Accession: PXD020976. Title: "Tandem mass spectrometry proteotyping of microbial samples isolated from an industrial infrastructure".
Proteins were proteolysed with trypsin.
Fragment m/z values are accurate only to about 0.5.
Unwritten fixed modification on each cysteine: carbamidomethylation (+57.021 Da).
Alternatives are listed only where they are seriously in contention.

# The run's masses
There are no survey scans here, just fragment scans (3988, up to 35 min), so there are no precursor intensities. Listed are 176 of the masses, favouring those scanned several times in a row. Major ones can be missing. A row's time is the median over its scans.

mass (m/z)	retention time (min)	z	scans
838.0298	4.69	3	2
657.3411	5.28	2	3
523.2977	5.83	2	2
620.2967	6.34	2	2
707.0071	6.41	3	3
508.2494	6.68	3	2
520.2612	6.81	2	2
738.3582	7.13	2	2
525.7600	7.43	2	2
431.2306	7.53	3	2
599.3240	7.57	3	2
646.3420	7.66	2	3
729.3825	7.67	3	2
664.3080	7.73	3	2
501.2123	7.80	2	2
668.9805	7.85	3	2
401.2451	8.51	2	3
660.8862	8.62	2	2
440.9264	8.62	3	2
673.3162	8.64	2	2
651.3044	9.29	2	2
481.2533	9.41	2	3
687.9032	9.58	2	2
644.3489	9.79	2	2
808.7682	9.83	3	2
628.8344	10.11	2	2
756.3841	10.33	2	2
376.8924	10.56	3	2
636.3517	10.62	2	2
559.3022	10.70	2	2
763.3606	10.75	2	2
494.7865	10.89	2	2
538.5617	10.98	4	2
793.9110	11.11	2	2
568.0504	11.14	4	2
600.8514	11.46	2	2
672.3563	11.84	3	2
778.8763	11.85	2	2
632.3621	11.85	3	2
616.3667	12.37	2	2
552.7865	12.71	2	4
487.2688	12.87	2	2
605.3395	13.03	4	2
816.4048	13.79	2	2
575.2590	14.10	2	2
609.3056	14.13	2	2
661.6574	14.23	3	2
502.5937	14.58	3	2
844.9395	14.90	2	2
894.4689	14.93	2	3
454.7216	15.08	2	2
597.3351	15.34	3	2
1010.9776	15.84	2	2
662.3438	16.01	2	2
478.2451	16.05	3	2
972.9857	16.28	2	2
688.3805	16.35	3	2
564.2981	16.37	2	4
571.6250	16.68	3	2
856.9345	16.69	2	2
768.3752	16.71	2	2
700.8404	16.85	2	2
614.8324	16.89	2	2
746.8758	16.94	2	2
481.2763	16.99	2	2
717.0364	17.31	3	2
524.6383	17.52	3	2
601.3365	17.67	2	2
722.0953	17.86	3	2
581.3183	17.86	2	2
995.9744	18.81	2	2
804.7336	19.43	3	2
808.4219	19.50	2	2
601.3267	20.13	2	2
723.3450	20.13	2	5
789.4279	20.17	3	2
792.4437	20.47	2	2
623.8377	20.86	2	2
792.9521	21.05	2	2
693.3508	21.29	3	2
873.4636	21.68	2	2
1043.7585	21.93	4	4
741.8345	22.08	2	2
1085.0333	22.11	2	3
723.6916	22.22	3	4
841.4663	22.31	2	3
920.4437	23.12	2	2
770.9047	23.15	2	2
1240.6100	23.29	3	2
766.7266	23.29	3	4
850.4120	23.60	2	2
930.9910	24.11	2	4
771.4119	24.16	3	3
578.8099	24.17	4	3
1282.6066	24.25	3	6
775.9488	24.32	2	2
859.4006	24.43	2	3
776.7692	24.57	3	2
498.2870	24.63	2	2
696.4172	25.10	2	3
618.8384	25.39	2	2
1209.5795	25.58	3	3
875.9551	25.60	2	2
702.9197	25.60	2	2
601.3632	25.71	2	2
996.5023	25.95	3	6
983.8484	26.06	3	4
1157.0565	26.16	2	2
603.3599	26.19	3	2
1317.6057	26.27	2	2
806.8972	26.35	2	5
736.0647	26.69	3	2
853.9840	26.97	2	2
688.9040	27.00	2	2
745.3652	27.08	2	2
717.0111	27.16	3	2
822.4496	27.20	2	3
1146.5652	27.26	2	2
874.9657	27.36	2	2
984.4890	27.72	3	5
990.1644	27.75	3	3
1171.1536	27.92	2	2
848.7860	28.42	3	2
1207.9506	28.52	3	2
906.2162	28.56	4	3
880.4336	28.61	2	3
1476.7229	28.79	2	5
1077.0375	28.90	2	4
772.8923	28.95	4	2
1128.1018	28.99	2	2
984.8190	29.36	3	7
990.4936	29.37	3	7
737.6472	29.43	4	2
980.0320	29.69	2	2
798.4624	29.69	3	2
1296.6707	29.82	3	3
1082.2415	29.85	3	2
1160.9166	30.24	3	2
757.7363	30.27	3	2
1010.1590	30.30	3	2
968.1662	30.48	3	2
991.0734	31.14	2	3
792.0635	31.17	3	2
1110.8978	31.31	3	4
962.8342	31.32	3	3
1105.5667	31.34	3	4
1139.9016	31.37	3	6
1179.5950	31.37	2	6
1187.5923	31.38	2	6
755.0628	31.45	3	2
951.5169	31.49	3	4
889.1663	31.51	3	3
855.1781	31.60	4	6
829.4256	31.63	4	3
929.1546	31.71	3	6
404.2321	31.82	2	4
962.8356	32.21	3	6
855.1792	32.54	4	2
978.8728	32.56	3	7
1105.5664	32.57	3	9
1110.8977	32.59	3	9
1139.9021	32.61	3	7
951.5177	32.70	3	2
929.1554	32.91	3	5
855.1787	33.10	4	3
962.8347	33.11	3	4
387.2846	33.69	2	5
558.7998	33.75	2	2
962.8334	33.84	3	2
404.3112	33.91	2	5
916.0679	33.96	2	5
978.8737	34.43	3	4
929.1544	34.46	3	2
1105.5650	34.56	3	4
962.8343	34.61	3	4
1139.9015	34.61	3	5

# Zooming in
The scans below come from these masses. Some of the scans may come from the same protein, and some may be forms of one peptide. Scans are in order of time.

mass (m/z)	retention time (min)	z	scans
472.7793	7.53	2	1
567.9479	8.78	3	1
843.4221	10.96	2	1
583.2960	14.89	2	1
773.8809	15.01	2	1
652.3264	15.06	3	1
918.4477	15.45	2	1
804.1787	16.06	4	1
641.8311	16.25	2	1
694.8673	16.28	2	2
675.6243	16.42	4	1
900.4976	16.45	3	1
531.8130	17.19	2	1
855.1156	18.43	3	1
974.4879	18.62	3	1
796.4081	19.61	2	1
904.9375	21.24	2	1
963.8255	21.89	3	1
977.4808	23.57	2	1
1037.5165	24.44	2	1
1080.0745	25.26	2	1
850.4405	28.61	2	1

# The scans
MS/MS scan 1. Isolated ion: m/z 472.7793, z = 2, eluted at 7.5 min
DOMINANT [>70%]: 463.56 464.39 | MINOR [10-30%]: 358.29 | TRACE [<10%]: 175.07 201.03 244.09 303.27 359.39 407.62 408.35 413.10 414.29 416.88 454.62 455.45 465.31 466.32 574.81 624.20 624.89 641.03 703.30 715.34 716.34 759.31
Best candidate: unassigned

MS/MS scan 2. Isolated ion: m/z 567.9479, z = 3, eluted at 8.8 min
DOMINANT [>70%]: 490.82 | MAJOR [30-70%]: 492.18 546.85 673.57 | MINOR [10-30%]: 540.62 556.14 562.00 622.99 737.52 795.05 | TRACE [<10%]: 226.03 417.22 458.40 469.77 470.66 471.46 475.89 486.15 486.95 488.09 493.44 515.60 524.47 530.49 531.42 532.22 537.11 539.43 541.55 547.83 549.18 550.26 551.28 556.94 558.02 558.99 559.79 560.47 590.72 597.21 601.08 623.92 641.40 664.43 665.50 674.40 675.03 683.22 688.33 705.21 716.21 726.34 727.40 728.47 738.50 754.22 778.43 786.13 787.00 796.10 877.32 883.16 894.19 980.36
Best candidate: IDKTTCTGVEM[Oxidation]FRK [99%]
Protein: Elongation factor Tu (tuf, A0A2N4TKI1, Ralstonia pickettii)
Explained peaks: 458.40 b(4), 492.18 y(8)^2 or y(12)^3, 530.49 y(13)^3, 562.00 prec-H2O^3, 622.99 y(10)^2, 673.57 y(11)^2, 726.34 y(5), 737.52 y(12)^2, 778.43 b(13)^2, 795.05 y(13)^2

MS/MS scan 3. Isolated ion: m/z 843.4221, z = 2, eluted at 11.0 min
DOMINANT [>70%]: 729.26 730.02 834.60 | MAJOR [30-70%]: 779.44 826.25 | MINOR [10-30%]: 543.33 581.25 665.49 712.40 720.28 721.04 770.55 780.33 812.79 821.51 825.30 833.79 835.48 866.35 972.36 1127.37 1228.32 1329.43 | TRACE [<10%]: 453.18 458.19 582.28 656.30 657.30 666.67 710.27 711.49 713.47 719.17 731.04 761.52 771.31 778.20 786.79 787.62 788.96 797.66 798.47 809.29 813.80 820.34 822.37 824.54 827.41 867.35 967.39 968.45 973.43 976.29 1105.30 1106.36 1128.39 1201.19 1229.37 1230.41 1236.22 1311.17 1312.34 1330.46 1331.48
Against scan 2, this peptide measures about 15.99 Da lighter. Recurring here: that scan's b(4). Moved by the same mass, divided by the ion's charge: scan 2's y(5) to 710.27, y(11)^2 to 665.49, y(12)^2 to 729.26, y(13)^2 to 786.79.
Best candidate: IDKTTCTGVEMFRK [99%]
Protein: Elongation factor Tu (tuf, A0A2N4TKI1, Ralstonia pickettii)
Explained peaks: 458.19 b(4), 581.25 y(4), 665.49 y(11)^2, 710.27 y(5), 719.17 b(6), 720.28 y(12)-H2O^2, 729.26 y(12)^2, 786.79 y(13)^2, 809.29 y(6), 820.34 b(7), 834.60 prec-H2O^2, 866.35 y(7), 867.35 y(7) iso1, 967.39 y(8), 968.45 y(8) iso1, 976.29 b(9), 1105.30 b(10), 1106.36 b(10) iso1, 1127.37 y(9), 1128.39 y(9) iso1, 1228.32 y(10), 1229.37 y(10) iso1, 1329.43 y(11), 1330.46 y(11) iso1

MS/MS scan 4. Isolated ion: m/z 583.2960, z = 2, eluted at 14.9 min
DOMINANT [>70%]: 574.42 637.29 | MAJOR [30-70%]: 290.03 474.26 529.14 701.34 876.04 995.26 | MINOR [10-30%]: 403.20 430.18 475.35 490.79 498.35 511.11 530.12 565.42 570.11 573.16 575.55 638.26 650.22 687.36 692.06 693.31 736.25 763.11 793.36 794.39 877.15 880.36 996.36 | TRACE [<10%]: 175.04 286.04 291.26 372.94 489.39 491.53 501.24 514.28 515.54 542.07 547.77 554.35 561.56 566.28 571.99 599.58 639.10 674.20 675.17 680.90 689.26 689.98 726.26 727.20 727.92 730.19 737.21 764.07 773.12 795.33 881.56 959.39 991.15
Best candidate: AVDSGVYALDR [99%]
Protein: Ferric-anguibactin receptor FatA (fatA, A0A2P4RIS1, Ralstonia pickettii)
Explained peaks: 175.04 y(1), 286.04 b(3), 290.03 y(2), 372.94 b(4), 403.20 y(3), 430.18 b(5), 474.26 y(4), 475.35 y(4) iso1, 498.35 y(9)^2, 501.24 a(6), 511.11 b(6)-H2O, 529.14 b(6), 530.12 b(6) iso1, 547.77 y(10)^2, 574.42 prec-H2O^2, 637.29 y(5), 638.26 y(5) iso1, 674.20 b(7)-H2O, 692.06 b(7), 736.25 y(6), 737.21 y(6) iso1, 763.11 b(8), 764.07 b(8) iso1, 793.36 y(7), 876.04 b(9), 877.15 b(9) iso1, 880.36 y(8), 991.15 b(10), 995.26 y(9), 996.36 y(9) iso1

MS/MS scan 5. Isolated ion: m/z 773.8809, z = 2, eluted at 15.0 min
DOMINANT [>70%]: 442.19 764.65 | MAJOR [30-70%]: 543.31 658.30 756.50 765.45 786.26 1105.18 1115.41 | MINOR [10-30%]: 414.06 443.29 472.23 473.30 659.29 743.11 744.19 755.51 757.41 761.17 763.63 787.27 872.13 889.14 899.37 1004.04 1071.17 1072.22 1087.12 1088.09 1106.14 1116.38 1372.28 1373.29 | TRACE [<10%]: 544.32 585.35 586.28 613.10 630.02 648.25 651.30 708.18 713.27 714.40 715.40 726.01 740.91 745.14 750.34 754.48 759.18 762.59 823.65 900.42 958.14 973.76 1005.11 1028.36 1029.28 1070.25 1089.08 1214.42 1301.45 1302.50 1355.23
Best candidate: MNSVSELQDTPAVR [99%]
Protein: Large ribosomal subunit protein uL30 (rpmD, B2UEK1, Ralstonia pickettii)
Explained peaks: 414.06 b(4)-H2O, 442.19 y(4), 443.29 y(4) iso1, 543.31 y(5), 544.32 y(5) iso1, 630.02 b(6)-H2O, 648.25 b(6), 651.30 y(12)^2, 658.30 y(6), 659.29 y(6) iso1, 708.18 y(13)^2, 743.11 b(7)-H2O, 744.19 b(7)-NH3, 745.14 b(7)-NH3 iso1, 761.17 b(7), 764.65 prec-H2O^2, 786.26 y(7), 787.27 y(7) iso1, 872.13 b(8)-NH3, 889.14 b(8), 899.37 y(8), 900.42 y(8) iso1, 1004.04 b(9), 1005.11 b(9) iso1, 1028.36 y(9), 1029.28 y(9) iso1, 1105.18 b(10), 1106.14 b(10) iso1, 1115.41 y(10), 1116.38 y(10) iso1, 1214.42 y(11), 1301.45 y(12), 1372.28 b(13), 1373.29 b(13) iso1

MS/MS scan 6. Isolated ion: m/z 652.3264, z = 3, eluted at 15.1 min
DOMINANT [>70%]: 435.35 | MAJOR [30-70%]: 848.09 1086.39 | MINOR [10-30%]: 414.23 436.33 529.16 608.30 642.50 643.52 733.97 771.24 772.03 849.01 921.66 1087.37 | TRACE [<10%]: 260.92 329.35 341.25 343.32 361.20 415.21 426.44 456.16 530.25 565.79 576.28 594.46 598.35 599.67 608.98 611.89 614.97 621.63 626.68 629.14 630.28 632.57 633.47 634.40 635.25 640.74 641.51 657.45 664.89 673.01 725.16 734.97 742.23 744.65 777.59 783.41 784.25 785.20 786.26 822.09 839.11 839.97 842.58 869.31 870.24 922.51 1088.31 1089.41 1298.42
Best candidate: IFEVYRYDPDKDAAPR [99%]
Protein: Succinate dehydrogenase iron-sulfur subunit (sdhB, A0A1C0XL10, Ralstonia pickettii)
Explained peaks: 414.23 y(4), 415.21 y(4) iso1, 426.44 y(8)-H2O^2 or y(8)-NH3^2, 435.35 y(8)^2, 529.16 y(5), 530.25 y(5) iso1, 733.97 y(12)^2, 771.24 b(12)^2, 783.41 y(13)^2, 848.09 y(14)^2, 869.31 y(8), 870.24 y(8) iso1, 921.66 y(15)^2, 1086.39 b(8), 1087.37 b(8) iso1, 1298.42 b(10)

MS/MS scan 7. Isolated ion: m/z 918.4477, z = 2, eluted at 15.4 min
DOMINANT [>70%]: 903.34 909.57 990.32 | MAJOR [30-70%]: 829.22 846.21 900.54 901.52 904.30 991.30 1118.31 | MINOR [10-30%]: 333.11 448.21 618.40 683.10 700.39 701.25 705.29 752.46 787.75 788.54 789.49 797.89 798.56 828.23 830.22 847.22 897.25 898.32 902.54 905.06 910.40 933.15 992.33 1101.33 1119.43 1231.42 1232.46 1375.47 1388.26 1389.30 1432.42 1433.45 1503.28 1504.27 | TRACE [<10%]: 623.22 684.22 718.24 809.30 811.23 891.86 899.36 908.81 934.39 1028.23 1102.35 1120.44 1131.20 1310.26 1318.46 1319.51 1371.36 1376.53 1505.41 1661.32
Best candidate: FNAAGGSLQSPTSGIDGTR [99%]
Protein: Ferric-anguibactin receptor FatA (fatA, A0A2P4RIS1, Ralstonia pickettii)
Explained peaks: 333.11 y(3) or b(3), 448.21 y(4), 618.40 y(6), 701.25 b(8)-NH3, 705.29 y(7), 718.24 b(8), 752.46 y(16)^2, 787.75 y(17)^2, 828.23 b(9)-H2O, 829.22 b(9)-NH3, 830.22 b(9)-NH3 iso1, 846.21 b(9), 847.22 b(9) iso1, 903.34 y(9), 904.30 y(9) iso1, 909.57 prec-H2O^2, 933.15 b(10), 990.32 y(10), 991.30 y(10) iso1, 1101.33 y(11)-NH3, 1102.35 y(11)-NH3 iso1, 1118.31 y(11), 1119.43 y(11) iso1, 1131.20 b(12), 1231.42 y(12), 1232.46 y(12) iso1, 1318.46 y(13), 1319.51 y(13) iso1, 1371.36 b(15)-NH3, 1375.47 y(14), 1376.53 y(14) iso1, 1432.42 y(15), 1433.45 y(15) iso1

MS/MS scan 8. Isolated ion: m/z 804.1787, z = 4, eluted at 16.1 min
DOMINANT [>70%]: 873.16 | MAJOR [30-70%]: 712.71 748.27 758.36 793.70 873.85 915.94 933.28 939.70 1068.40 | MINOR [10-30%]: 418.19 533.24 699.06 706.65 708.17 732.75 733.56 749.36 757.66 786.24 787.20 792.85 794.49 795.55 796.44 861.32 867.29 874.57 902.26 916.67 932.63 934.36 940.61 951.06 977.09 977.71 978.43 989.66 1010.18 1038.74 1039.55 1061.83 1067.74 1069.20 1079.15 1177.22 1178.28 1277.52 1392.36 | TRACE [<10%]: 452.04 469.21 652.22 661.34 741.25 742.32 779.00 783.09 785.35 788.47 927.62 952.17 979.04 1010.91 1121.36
Best candidate: GQVLAKPGSIKPHTEFTGEVYILSKDEGGR [99%]
Protein: Elongation factor Tu (tuf, A0A2N4TKI1, Ralstonia pickettii)
Explained peaks: 418.19 y(4), 469.21 b(5), 533.24 y(5), 661.34 y(6), 708.17 b(14)^2, 712.71 y(19)^3, 748.27 y(7), 749.36 y(7) iso1, 861.32 y(8), 873.16 y(24)^3, 915.94 y(25)^3 or b(18)-H2O^2, 939.70 y(26)^3, 951.06 y(17)^2, 989.66 b(19)^2, 1068.40 y(19)^2, 1177.22 b(22)^2, 1277.52 b(24)^2

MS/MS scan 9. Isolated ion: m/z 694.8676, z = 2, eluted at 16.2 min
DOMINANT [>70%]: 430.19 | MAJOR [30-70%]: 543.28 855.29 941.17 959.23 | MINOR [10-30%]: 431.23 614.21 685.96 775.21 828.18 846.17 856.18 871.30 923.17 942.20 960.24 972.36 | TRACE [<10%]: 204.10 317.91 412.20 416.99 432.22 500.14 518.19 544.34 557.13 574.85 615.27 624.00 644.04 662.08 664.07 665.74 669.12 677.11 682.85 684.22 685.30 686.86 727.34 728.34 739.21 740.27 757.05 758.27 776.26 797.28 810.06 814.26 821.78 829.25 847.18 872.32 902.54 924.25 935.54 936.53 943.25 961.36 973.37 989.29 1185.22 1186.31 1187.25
Best candidate: TTDVTGSIALPEGK [99%]
Protein: Elongation factor Tu (tuf, A0A2N4TKI1, Ralstonia pickettii)
Explained peaks: 204.10 y(2), 317.91 b(3), 412.20 y(4)-H2O, 416.99 b(4), 430.19 y(4), 431.23 y(4) iso1, 500.14 b(5)-H2O, 518.19 b(5), 543.28 y(5), 544.34 y(5) iso1, 557.13 b(6)-H2O, 614.21 y(6), 615.27 y(6) iso1, 662.08 b(7), 685.96 prec-H2O^2, 727.34 y(7), 728.34 y(7) iso1, 757.05 b(8)-H2O, 775.21 b(8), 776.26 b(8) iso1, 797.28 y(8)-NH3, 814.26 y(8), 828.18 b(9)-H2O, 829.25 b(9)-H2O iso1, 846.17 b(9), 847.18 b(9) iso1, 871.30 y(9), 872.32 y(9) iso1, 941.17 b(10)-H2O, 942.20 b(10)-H2O iso1, 959.23 b(10), 960.24 b(10) iso1, 972.36 y(10), 973.37 y(10) iso1

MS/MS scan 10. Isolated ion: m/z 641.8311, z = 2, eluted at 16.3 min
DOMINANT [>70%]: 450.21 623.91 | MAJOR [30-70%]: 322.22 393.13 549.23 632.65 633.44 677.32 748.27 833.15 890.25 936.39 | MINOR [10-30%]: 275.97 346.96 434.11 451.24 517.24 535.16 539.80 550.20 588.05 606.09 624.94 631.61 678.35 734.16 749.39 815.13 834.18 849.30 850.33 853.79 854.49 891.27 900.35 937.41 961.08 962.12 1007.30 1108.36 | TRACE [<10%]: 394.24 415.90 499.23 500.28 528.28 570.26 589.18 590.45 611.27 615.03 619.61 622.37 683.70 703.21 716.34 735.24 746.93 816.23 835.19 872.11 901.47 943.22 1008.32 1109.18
Best candidate: GFAASTAQVGAFR [99%]
Protein: Ferric-anguibactin receptor FatA (fatA, A0A2P4RIS1, Ralstonia pickettii)
Explained peaks: 275.97 b(3), 322.22 y(2), 346.96 b(4), 393.13 y(3), 394.24 y(3) iso1, 434.11 b(5), 450.21 y(4), 451.24 y(4) iso1, 517.24 b(6)-H2O, 535.16 b(6), 539.80 y(11)^2, 549.23 y(5), 550.20 y(5) iso1, 588.05 b(7)-H2O, 589.18 b(7)-H2O iso1, 606.09 b(7), 632.65 prec-H2O^2, 677.32 y(6), 678.35 y(6) iso1, 716.34 b(8)-H2O, 734.16 b(8), 735.24 b(8) iso1, 748.27 y(7), 749.39 y(7) iso1, 815.13 b(9)-H2O, 833.15 b(9), 834.18 b(9) iso1, 849.30 y(8), 850.33 y(8) iso1, 890.25 b(10), 891.27 b(10) iso1, 936.39 y(9), 937.41 y(9) iso1, 943.22 b(11)-H2O, 1007.30 y(10), 1008.32 y(10) iso1, 1108.36 b(12), 1109.18 b(12) iso1

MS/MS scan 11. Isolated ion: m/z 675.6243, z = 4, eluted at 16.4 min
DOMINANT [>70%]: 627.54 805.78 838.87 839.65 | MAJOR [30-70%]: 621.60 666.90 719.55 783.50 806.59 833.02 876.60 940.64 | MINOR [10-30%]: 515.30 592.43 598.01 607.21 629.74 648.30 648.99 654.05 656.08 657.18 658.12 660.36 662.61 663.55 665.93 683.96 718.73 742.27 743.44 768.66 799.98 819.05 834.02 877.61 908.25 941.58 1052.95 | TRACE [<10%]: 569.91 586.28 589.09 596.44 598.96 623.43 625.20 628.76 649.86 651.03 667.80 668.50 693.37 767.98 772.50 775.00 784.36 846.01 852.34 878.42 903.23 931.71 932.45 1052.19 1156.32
Best candidate: GQVLAKPGSIKPHTEFTGEVYILSK [95%]
Protein: Elongation factor Tu (tuf, A0A2N4TKI1, Ralstonia pickettii)
Explained peaks: 589.09 b(12)^2, 621.60 y(16)^3, 623.43 y(5), 772.50 b(15)^2, 805.78 y(22)^3, 838.87 y(23)^3, 846.01 b(16)^2, 931.71 y(16)^2, 1052.19 y(19)^2

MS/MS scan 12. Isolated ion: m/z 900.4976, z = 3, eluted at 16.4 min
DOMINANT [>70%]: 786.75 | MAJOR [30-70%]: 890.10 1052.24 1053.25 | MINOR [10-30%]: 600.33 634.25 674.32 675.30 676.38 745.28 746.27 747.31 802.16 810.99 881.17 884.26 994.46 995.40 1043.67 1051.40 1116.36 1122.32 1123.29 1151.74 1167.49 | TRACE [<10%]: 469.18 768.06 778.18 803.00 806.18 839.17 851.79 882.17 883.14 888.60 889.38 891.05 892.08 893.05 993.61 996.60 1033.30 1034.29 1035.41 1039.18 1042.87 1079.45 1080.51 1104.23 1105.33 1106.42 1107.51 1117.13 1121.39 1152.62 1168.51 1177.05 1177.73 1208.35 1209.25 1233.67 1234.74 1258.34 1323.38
Best candidate: GQVLAKPGSIKPHTEFTGEVYILSK [90%]
Protein: Elongation factor Tu (tuf, A0A2N4TKI1, Ralstonia pickettii)
Explained peaks: 469.18 b(5), 802.16 y(14)-H2O^2, 810.99 y(14)^2, 1039.18 b(20)^2, 1052.24 y(19)^2, 1116.36 y(20)^2, 1151.74 y(21)^2, 1208.35 y(22)^2, 1233.67 b(23)^2

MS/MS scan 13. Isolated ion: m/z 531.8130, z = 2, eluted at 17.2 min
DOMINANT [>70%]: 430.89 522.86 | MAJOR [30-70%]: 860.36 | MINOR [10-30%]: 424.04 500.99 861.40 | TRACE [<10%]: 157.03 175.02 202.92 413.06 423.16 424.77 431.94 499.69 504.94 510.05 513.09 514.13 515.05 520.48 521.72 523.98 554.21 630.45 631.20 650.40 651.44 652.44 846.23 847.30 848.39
Best candidate: TTPLGAVIYK [85%]
Protein: Ferric-anguibactin receptor FatA (fatA, A0A2P4RIS1, Ralstonia pickettii)
Explained peaks: 175.02 a(2), 202.92 b(2), 413.06 b(4), 423.16 y(3), 430.89 y(8)^2, 522.86 prec-H2O^2, 650.40 y(6), 651.44 y(6) iso1, 860.36 y(8), 861.40 y(8) iso1

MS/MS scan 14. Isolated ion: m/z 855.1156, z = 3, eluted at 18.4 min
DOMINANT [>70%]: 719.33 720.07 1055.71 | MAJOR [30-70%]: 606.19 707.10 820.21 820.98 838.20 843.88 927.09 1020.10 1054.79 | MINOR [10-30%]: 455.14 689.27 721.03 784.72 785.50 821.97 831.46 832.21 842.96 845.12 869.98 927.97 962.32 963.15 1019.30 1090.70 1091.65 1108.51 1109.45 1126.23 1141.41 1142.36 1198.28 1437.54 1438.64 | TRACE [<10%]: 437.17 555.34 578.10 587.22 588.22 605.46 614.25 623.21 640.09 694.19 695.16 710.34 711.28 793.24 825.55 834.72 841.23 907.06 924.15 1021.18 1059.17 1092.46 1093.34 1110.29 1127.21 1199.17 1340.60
Best candidate: APNTAANANVAMPPALSEQKELGLR [99%]
Protein: Ferric-anguibactin receptor FatA (fatA, A0A2P4RIS1, Ralstonia pickettii)
Explained peaks: 437.17 b(5)-H2O, 455.14 b(5), 587.22 y(5), 623.21 b(7)-NH3, 710.34 y(13)-H2O^2, 711.28 b(8), 719.33 y(13)^2, 820.21 y(15)^2, 869.98 y(16)^2, 927.09 y(17)^2, 962.32 y(18)^2, 1054.79 y(20)^2, 1090.70 y(21)^2, 1108.51 b(12)-H2O, 1141.41 y(22)^2, 1198.28 y(23)^2, 1340.60 y(12)

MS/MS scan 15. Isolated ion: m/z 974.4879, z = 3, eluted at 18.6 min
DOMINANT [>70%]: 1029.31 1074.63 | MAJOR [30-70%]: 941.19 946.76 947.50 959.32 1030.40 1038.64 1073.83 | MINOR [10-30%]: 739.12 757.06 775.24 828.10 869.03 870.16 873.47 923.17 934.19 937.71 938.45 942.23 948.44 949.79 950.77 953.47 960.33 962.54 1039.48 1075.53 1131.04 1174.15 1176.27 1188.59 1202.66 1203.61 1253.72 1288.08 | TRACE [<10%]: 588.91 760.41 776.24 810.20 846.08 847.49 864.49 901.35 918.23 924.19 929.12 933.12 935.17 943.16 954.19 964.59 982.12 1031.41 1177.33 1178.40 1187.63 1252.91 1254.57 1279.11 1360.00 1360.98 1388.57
Compared with scan 9, this peptide measures about 1532.72 Da heavier. The peaks in common include that scan's b(8), b(9) and b(10).
Best candidate: TTDVTGSIALPEGKEM[Oxidation]VM[Oxidation]PGDNVSITVK [99%]
Protein: Elongation factor Tu (tuf, A0A2N4TKI1, Ralstonia pickettii)
Explained peaks: 588.91 y(11)^2, 760.41 y(7), 775.24 b(8), 846.08 b(9), 864.49 b(17)-H2O^2, 869.03 y(16)^2, 873.47 b(17)^2, 941.19 b(10)-H2O or y(27)^3, 946.76 b(18)^2, 959.32 b(10), 960.33 b(10) iso1, 982.12 y(18)^2, 1029.31 y(10), 1030.40 y(10) iso1, 1038.64 y(19)^2, 1073.83 y(20)^2, 1174.15 y(22)^2, 1176.27 y(11), 1177.33 y(11) iso1, 1202.66 y(23)^2, 1252.91 y(24)^2, 1279.11 b(25)-H2O^2, 1288.08 b(25)^2, 1360.00 y(26)^2

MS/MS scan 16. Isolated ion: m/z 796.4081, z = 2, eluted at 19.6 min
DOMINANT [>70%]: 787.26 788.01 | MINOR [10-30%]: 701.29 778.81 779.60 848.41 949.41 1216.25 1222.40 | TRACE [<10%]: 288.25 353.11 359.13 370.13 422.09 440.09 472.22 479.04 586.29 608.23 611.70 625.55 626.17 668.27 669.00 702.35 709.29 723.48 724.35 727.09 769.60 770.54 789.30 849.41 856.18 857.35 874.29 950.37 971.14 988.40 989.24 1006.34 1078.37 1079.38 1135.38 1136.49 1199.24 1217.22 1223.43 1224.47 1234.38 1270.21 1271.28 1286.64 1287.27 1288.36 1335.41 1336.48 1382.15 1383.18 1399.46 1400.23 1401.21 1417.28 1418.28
Best candidate: QQLSGETFDNLAIR [99%]
Protein: Ferric-anguibactin receptor FatA (fatA, A0A2P4RIS1, Ralstonia pickettii)
Explained peaks: 288.25 y(2), 353.11 b(3)-NH3, 359.13 y(3), 370.13 b(3), 440.09 b(4)-NH3, 472.22 y(4), 586.29 y(5), 626.17 b(6)-NH3, 668.27 y(12)^2, 701.29 y(6), 702.35 y(6) iso1, 787.26 prec-H2O^2, 848.41 y(7), 849.41 y(7) iso1, 874.29 b(8)-NH3, 949.41 y(8), 950.37 y(8) iso1, 988.40 b(9)-H2O, 1006.34 b(9), 1078.37 y(9), 1079.38 y(9) iso1, 1135.38 y(10), 1136.49 y(10) iso1, 1222.40 y(11), 1223.43 y(11) iso1

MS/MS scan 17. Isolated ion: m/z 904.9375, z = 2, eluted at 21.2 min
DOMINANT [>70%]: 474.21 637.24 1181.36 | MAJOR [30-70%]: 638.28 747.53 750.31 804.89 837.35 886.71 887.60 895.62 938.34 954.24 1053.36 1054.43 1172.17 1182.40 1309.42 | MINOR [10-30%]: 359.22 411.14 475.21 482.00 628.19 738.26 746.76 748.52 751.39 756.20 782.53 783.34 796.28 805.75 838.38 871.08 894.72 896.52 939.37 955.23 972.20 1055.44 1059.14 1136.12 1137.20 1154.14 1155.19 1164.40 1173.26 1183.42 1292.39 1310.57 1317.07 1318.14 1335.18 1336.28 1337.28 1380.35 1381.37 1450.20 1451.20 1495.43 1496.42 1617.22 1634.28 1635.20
Best candidate: EALDAQQDTSLYDALR [99%]
Protein: Ferric-anguibactin receptor FatA (fatA, A0A2P4RIS1, Ralstonia pickettii)
Explained peaks: 359.22 y(3), 411.14 b(4)-H2O, 474.21 y(4), 475.21 y(4) iso1, 482.00 b(5)-H2O, 628.19 b(6), 637.24 y(5), 638.28 y(5) iso1, 738.26 b(7)-H2O, 750.31 y(6), 751.39 y(6) iso1, 756.20 b(7), 804.89 y(14)^2, 837.35 y(7), 838.38 y(7) iso1, 871.08 b(8), 895.62 prec-H2O^2, 938.34 y(8), 939.37 y(8) iso1, 954.24 b(9)-H2O, 972.20 b(9), 1053.36 y(9), 1054.43 y(9) iso1, 1059.14 b(10), 1164.40 y(10)-NH3, 1172.17 b(11), 1173.26 b(11) iso1, 1181.36 y(10), 1182.40 y(10) iso1, 1292.39 y(11)-NH3, 1309.42 y(11), 1310.57 y(11) iso1, 1380.35 y(12), 1381.37 y(12) iso1, 1495.43 y(13), 1496.42 y(13) iso1

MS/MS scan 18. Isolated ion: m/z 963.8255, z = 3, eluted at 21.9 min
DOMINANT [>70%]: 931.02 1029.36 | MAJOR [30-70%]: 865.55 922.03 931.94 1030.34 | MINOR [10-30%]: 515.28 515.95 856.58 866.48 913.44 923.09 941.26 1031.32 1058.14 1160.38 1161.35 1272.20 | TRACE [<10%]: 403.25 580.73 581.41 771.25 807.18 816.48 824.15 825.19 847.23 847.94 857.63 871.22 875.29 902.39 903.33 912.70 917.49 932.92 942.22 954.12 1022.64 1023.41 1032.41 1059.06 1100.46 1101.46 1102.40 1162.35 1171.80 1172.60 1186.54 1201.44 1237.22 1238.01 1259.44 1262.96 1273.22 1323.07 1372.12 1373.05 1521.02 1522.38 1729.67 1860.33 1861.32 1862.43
Relative to scan 15, this peptide measures about 31.99 Da lighter. The peaks in common include scan 15's y(10). Moved by the same mass, divided by the ion's charge: that scan's b(18)^2 to 931.02, b(25)^2 to 1272.20, y(19)^2 to 1022.64, y(20)^2 to 1058.14, y(23)^2 to 1186.54.
Best candidate: TTDVTGSIALPEGKEMVMPGDNVSITVK [99%]
Protein: Elongation factor Tu (tuf, A0A2N4TKI1, Ralstonia pickettii)
Explained peaks: 515.28 y(10)^2, 580.73 y(11)^2, 824.15 y(15)^2, 825.19 y(24)^3, 856.58 b(17)-H2O^2, 865.55 b(17)^2, 875.29 y(8), 917.49 y(17)^2, 922.03 b(18)-H2O^2, 931.02 b(18)^2, 941.26 b(10)-H2O, 942.22 b(10)-H2O iso1, 1022.64 y(19)^2, 1029.36 y(10), 1030.34 y(10) iso1, 1058.14 y(20)^2, 1160.38 y(11), 1161.35 y(11) iso1, 1186.54 y(23)^2, 1237.22 y(24)^2, 1259.44 y(12), 1262.96 b(25)-H2O^2, 1272.20 b(25)^2, 1372.12 b(27)^2, 1729.67 b(17)

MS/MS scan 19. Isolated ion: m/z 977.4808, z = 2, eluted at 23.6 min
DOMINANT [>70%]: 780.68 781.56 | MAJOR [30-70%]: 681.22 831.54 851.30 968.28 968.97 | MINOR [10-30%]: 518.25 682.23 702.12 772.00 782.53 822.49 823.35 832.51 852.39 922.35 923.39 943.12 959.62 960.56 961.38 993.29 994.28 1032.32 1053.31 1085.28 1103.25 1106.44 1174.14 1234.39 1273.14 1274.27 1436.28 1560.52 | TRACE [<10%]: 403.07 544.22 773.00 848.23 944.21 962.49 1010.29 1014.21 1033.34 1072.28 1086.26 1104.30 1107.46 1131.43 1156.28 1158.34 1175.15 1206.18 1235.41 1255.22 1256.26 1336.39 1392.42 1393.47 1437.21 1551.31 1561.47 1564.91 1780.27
Best candidate: YETPAGTQLAAAVYDIDR [99%]
Protein: Ferric-anguibactin receptor FatA (fatA, A0A2P4RIS1, Ralstonia pickettii)
Explained peaks: 403.07 y(3), 518.25 y(4), 544.22 b(5)-H2O, 681.22 y(5), 682.23 y(5) iso1, 702.12 b(7)-H2O, 772.00 y(15)-H2O^2, 780.68 y(15)^2, 822.49 y(16)-H2O^2, 831.54 y(16)^2, 848.23 b(8), 851.30 y(7), 852.39 y(7) iso1, 922.35 y(8), 923.39 y(8) iso1, 968.28 prec-H2O^2, 993.29 y(9), 994.28 y(9) iso1, 1032.32 b(10), 1033.34 b(10) iso1, 1085.28 b(11)-H2O, 1103.25 b(11), 1104.30 b(11) iso1, 1106.44 y(10), 1107.46 y(10) iso1, 1156.28 b(12)-H2O, 1234.39 y(11), 1235.41 y(11) iso1, 1392.42 y(13), 1393.47 y(13) iso1, 1560.52 y(15), 1561.47 y(15) iso1

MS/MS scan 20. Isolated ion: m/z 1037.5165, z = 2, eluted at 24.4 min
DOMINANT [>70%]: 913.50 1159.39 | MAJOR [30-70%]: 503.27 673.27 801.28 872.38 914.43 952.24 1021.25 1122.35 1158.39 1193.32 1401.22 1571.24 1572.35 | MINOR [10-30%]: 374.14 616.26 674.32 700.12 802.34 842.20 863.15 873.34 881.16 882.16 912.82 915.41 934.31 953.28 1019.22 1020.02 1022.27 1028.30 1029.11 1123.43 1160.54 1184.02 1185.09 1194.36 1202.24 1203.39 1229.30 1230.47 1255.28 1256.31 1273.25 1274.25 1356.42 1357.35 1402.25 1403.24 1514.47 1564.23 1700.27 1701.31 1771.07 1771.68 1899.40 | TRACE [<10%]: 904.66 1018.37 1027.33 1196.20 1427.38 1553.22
Best candidate: FTPTLSAYASYAQGLEAGAR [99%]
Protein: Ferric-anguibactin receptor FatA (fatA, A0A2P4RIS1, Ralstonia pickettii)
Explained peaks: 374.14 y(4), 503.27 y(5), 616.26 y(6), 673.27 y(7), 674.32 y(7) iso1, 700.12 b(7)-H2O, 801.28 y(8), 802.34 y(8) iso1, 863.15 b(8)-H2O, 872.38 y(9), 873.34 y(9) iso1, 881.16 b(8), 913.50 y(18)^2, 934.31 b(9)-H2O, 952.24 b(9), 953.28 b(9) iso1, 1018.37 y(10)-NH3, 1021.25 b(10)-H2O, 1022.27 b(10)-H2O iso1, 1028.30 prec-H2O^2, 1122.35 y(11), 1123.43 y(11) iso1, 1193.32 y(12), 1194.36 y(12) iso1, 1202.24 b(11), 1203.39 b(11) iso1, 1273.25 b(12), 1274.25 b(12) iso1, 1356.42 y(13), 1357.35 y(13) iso1, 1401.22 b(13), 1402.25 b(13) iso1, 1427.38 y(14), 1514.47 y(15), 1771.68 b(17)

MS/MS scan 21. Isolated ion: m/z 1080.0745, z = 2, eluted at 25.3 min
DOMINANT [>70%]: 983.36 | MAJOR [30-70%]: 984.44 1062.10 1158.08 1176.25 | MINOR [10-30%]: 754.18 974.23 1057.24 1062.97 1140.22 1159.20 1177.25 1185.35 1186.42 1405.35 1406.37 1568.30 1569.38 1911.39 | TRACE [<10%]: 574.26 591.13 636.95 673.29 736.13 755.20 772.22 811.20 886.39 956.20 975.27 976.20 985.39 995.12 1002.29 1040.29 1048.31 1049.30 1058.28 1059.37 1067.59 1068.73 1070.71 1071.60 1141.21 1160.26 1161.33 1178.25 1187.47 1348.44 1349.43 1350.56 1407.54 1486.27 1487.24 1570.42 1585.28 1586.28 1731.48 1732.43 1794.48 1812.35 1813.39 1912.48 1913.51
Best candidate: GVSALYYGYTTPGGVVNLVTK [99%]
Protein: Ferric-anguibactin receptor FatA (fatA, A0A2P4RIS1, Ralstonia pickettii)
Explained peaks: 574.26 y(5), 591.13 b(6), 673.29 y(6), 736.13 b(7)-H2O, 754.18 b(7), 772.22 y(7), 886.39 y(9), 956.20 b(9)-H2O, 974.23 b(9), 975.27 b(9) iso1, 983.36 y(10), 984.44 y(10) iso1, 1057.24 b(10)-H2O, 1058.28 b(10)-H2O iso1, 1176.25 b(11), 1177.25 b(11) iso1, 1185.35 y(12), 1186.42 y(12) iso1, 1348.44 y(13), 1349.43 y(13) iso1, 1405.35 y(14), 1406.37 y(14) iso1

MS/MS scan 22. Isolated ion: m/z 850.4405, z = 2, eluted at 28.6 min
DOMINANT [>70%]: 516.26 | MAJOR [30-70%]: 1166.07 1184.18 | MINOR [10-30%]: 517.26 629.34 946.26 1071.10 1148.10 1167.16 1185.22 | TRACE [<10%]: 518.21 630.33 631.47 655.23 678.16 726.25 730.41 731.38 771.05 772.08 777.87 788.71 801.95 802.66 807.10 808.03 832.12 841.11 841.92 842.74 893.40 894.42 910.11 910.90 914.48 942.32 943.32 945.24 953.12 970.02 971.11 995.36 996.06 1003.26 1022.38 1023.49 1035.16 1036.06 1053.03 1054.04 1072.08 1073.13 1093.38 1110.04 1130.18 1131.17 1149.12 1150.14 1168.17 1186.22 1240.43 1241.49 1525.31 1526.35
Best candidate: STASIFAEYTLPMLR [99%]
Protein: Ferric-anguibactin receptor FatA (fatA, A0A2P4RIS1, Ralstonia pickettii)
Explained peaks: 516.26 y(4), 517.26 y(4) iso1, 629.34 y(5), 630.33 y(5) iso1, 730.41 y(6), 731.38 y(6) iso1, 893.40 y(7), 894.42 y(7) iso1, 1093.38 y(9), 1184.18 b(11), 1185.22 b(11) iso1, 1240.43 y(10), 1241.49 y(10) iso1

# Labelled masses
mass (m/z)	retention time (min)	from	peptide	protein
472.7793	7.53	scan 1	not assigned	-
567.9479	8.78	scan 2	IDKTTCTGVEM[Oxidation]FRK	tuf
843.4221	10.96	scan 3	IDKTTCTGVEMFRK	tuf
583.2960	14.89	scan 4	AVDSGVYALDR	fatA
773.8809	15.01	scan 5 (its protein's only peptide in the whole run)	MNSVSELQDTPAVR	rpmD (rests on one peptide)
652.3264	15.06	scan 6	IFEVYRYDPDKDAAPR	sdhB
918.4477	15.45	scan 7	FNAAGGSLQSPTSGIDGTR	fatA
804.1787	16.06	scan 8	GQVLAKPGSIKPHTEFTGEVYILSKDEGGR	tuf
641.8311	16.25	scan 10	GFAASTAQVGAFR	fatA
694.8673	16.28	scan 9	TTDVTGSIALPEGK	tuf
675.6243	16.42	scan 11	GQVLAKPGSIKPHTEFTGEVYILSK	tuf
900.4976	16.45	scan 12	GQVLAKPGSIKPHTEFTGEVYILSK	tuf
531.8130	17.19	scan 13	TTPLGAVIYK	fatA
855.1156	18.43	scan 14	APNTAANANVAMPPALSEQKELGLR	fatA
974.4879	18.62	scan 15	TTDVTGSIALPEGKEM[Oxidation]VM[Oxidation]PGDNVSITVK	tuf
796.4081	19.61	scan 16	QQLSGETFDNLAIR	fatA
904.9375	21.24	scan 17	EALDAQQDTSLYDALR	fatA
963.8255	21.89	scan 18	TTDVTGSIALPEGKEMVMPGDNVSITVK	tuf
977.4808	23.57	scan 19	YETPAGTQLAAAVYDIDR	fatA
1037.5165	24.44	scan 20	FTPTLSAYASYAQGLEAGAR	fatA
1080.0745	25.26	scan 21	GVSALYYGYTTPGGVVNLVTK	fatA
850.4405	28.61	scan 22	STASIFAEYTLPMLR	fatA

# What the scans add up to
- Scans 2, 3, 8, 9, 11, 12, 15 and 18: 5 peptides of Elongation factor Tu (tuf, A0A2N4TKI1, Ralstonia pickettii). These scans cover residues 259-272, 298-327 and 343-370 of its 402 residues.
- Scans 4, 7, 10, 13, 14, 16, 17, 19, 20, 21 and 22: 11 peptides of Ferric-anguibactin receptor FatA (fatA, A0A2P4RIS1, Ralstonia pickettii). These scans cover residues 53-65, 82-97, 105-118, 155-175, 215-233, 425-435, 467-539 and 604-618 of its 702 residues.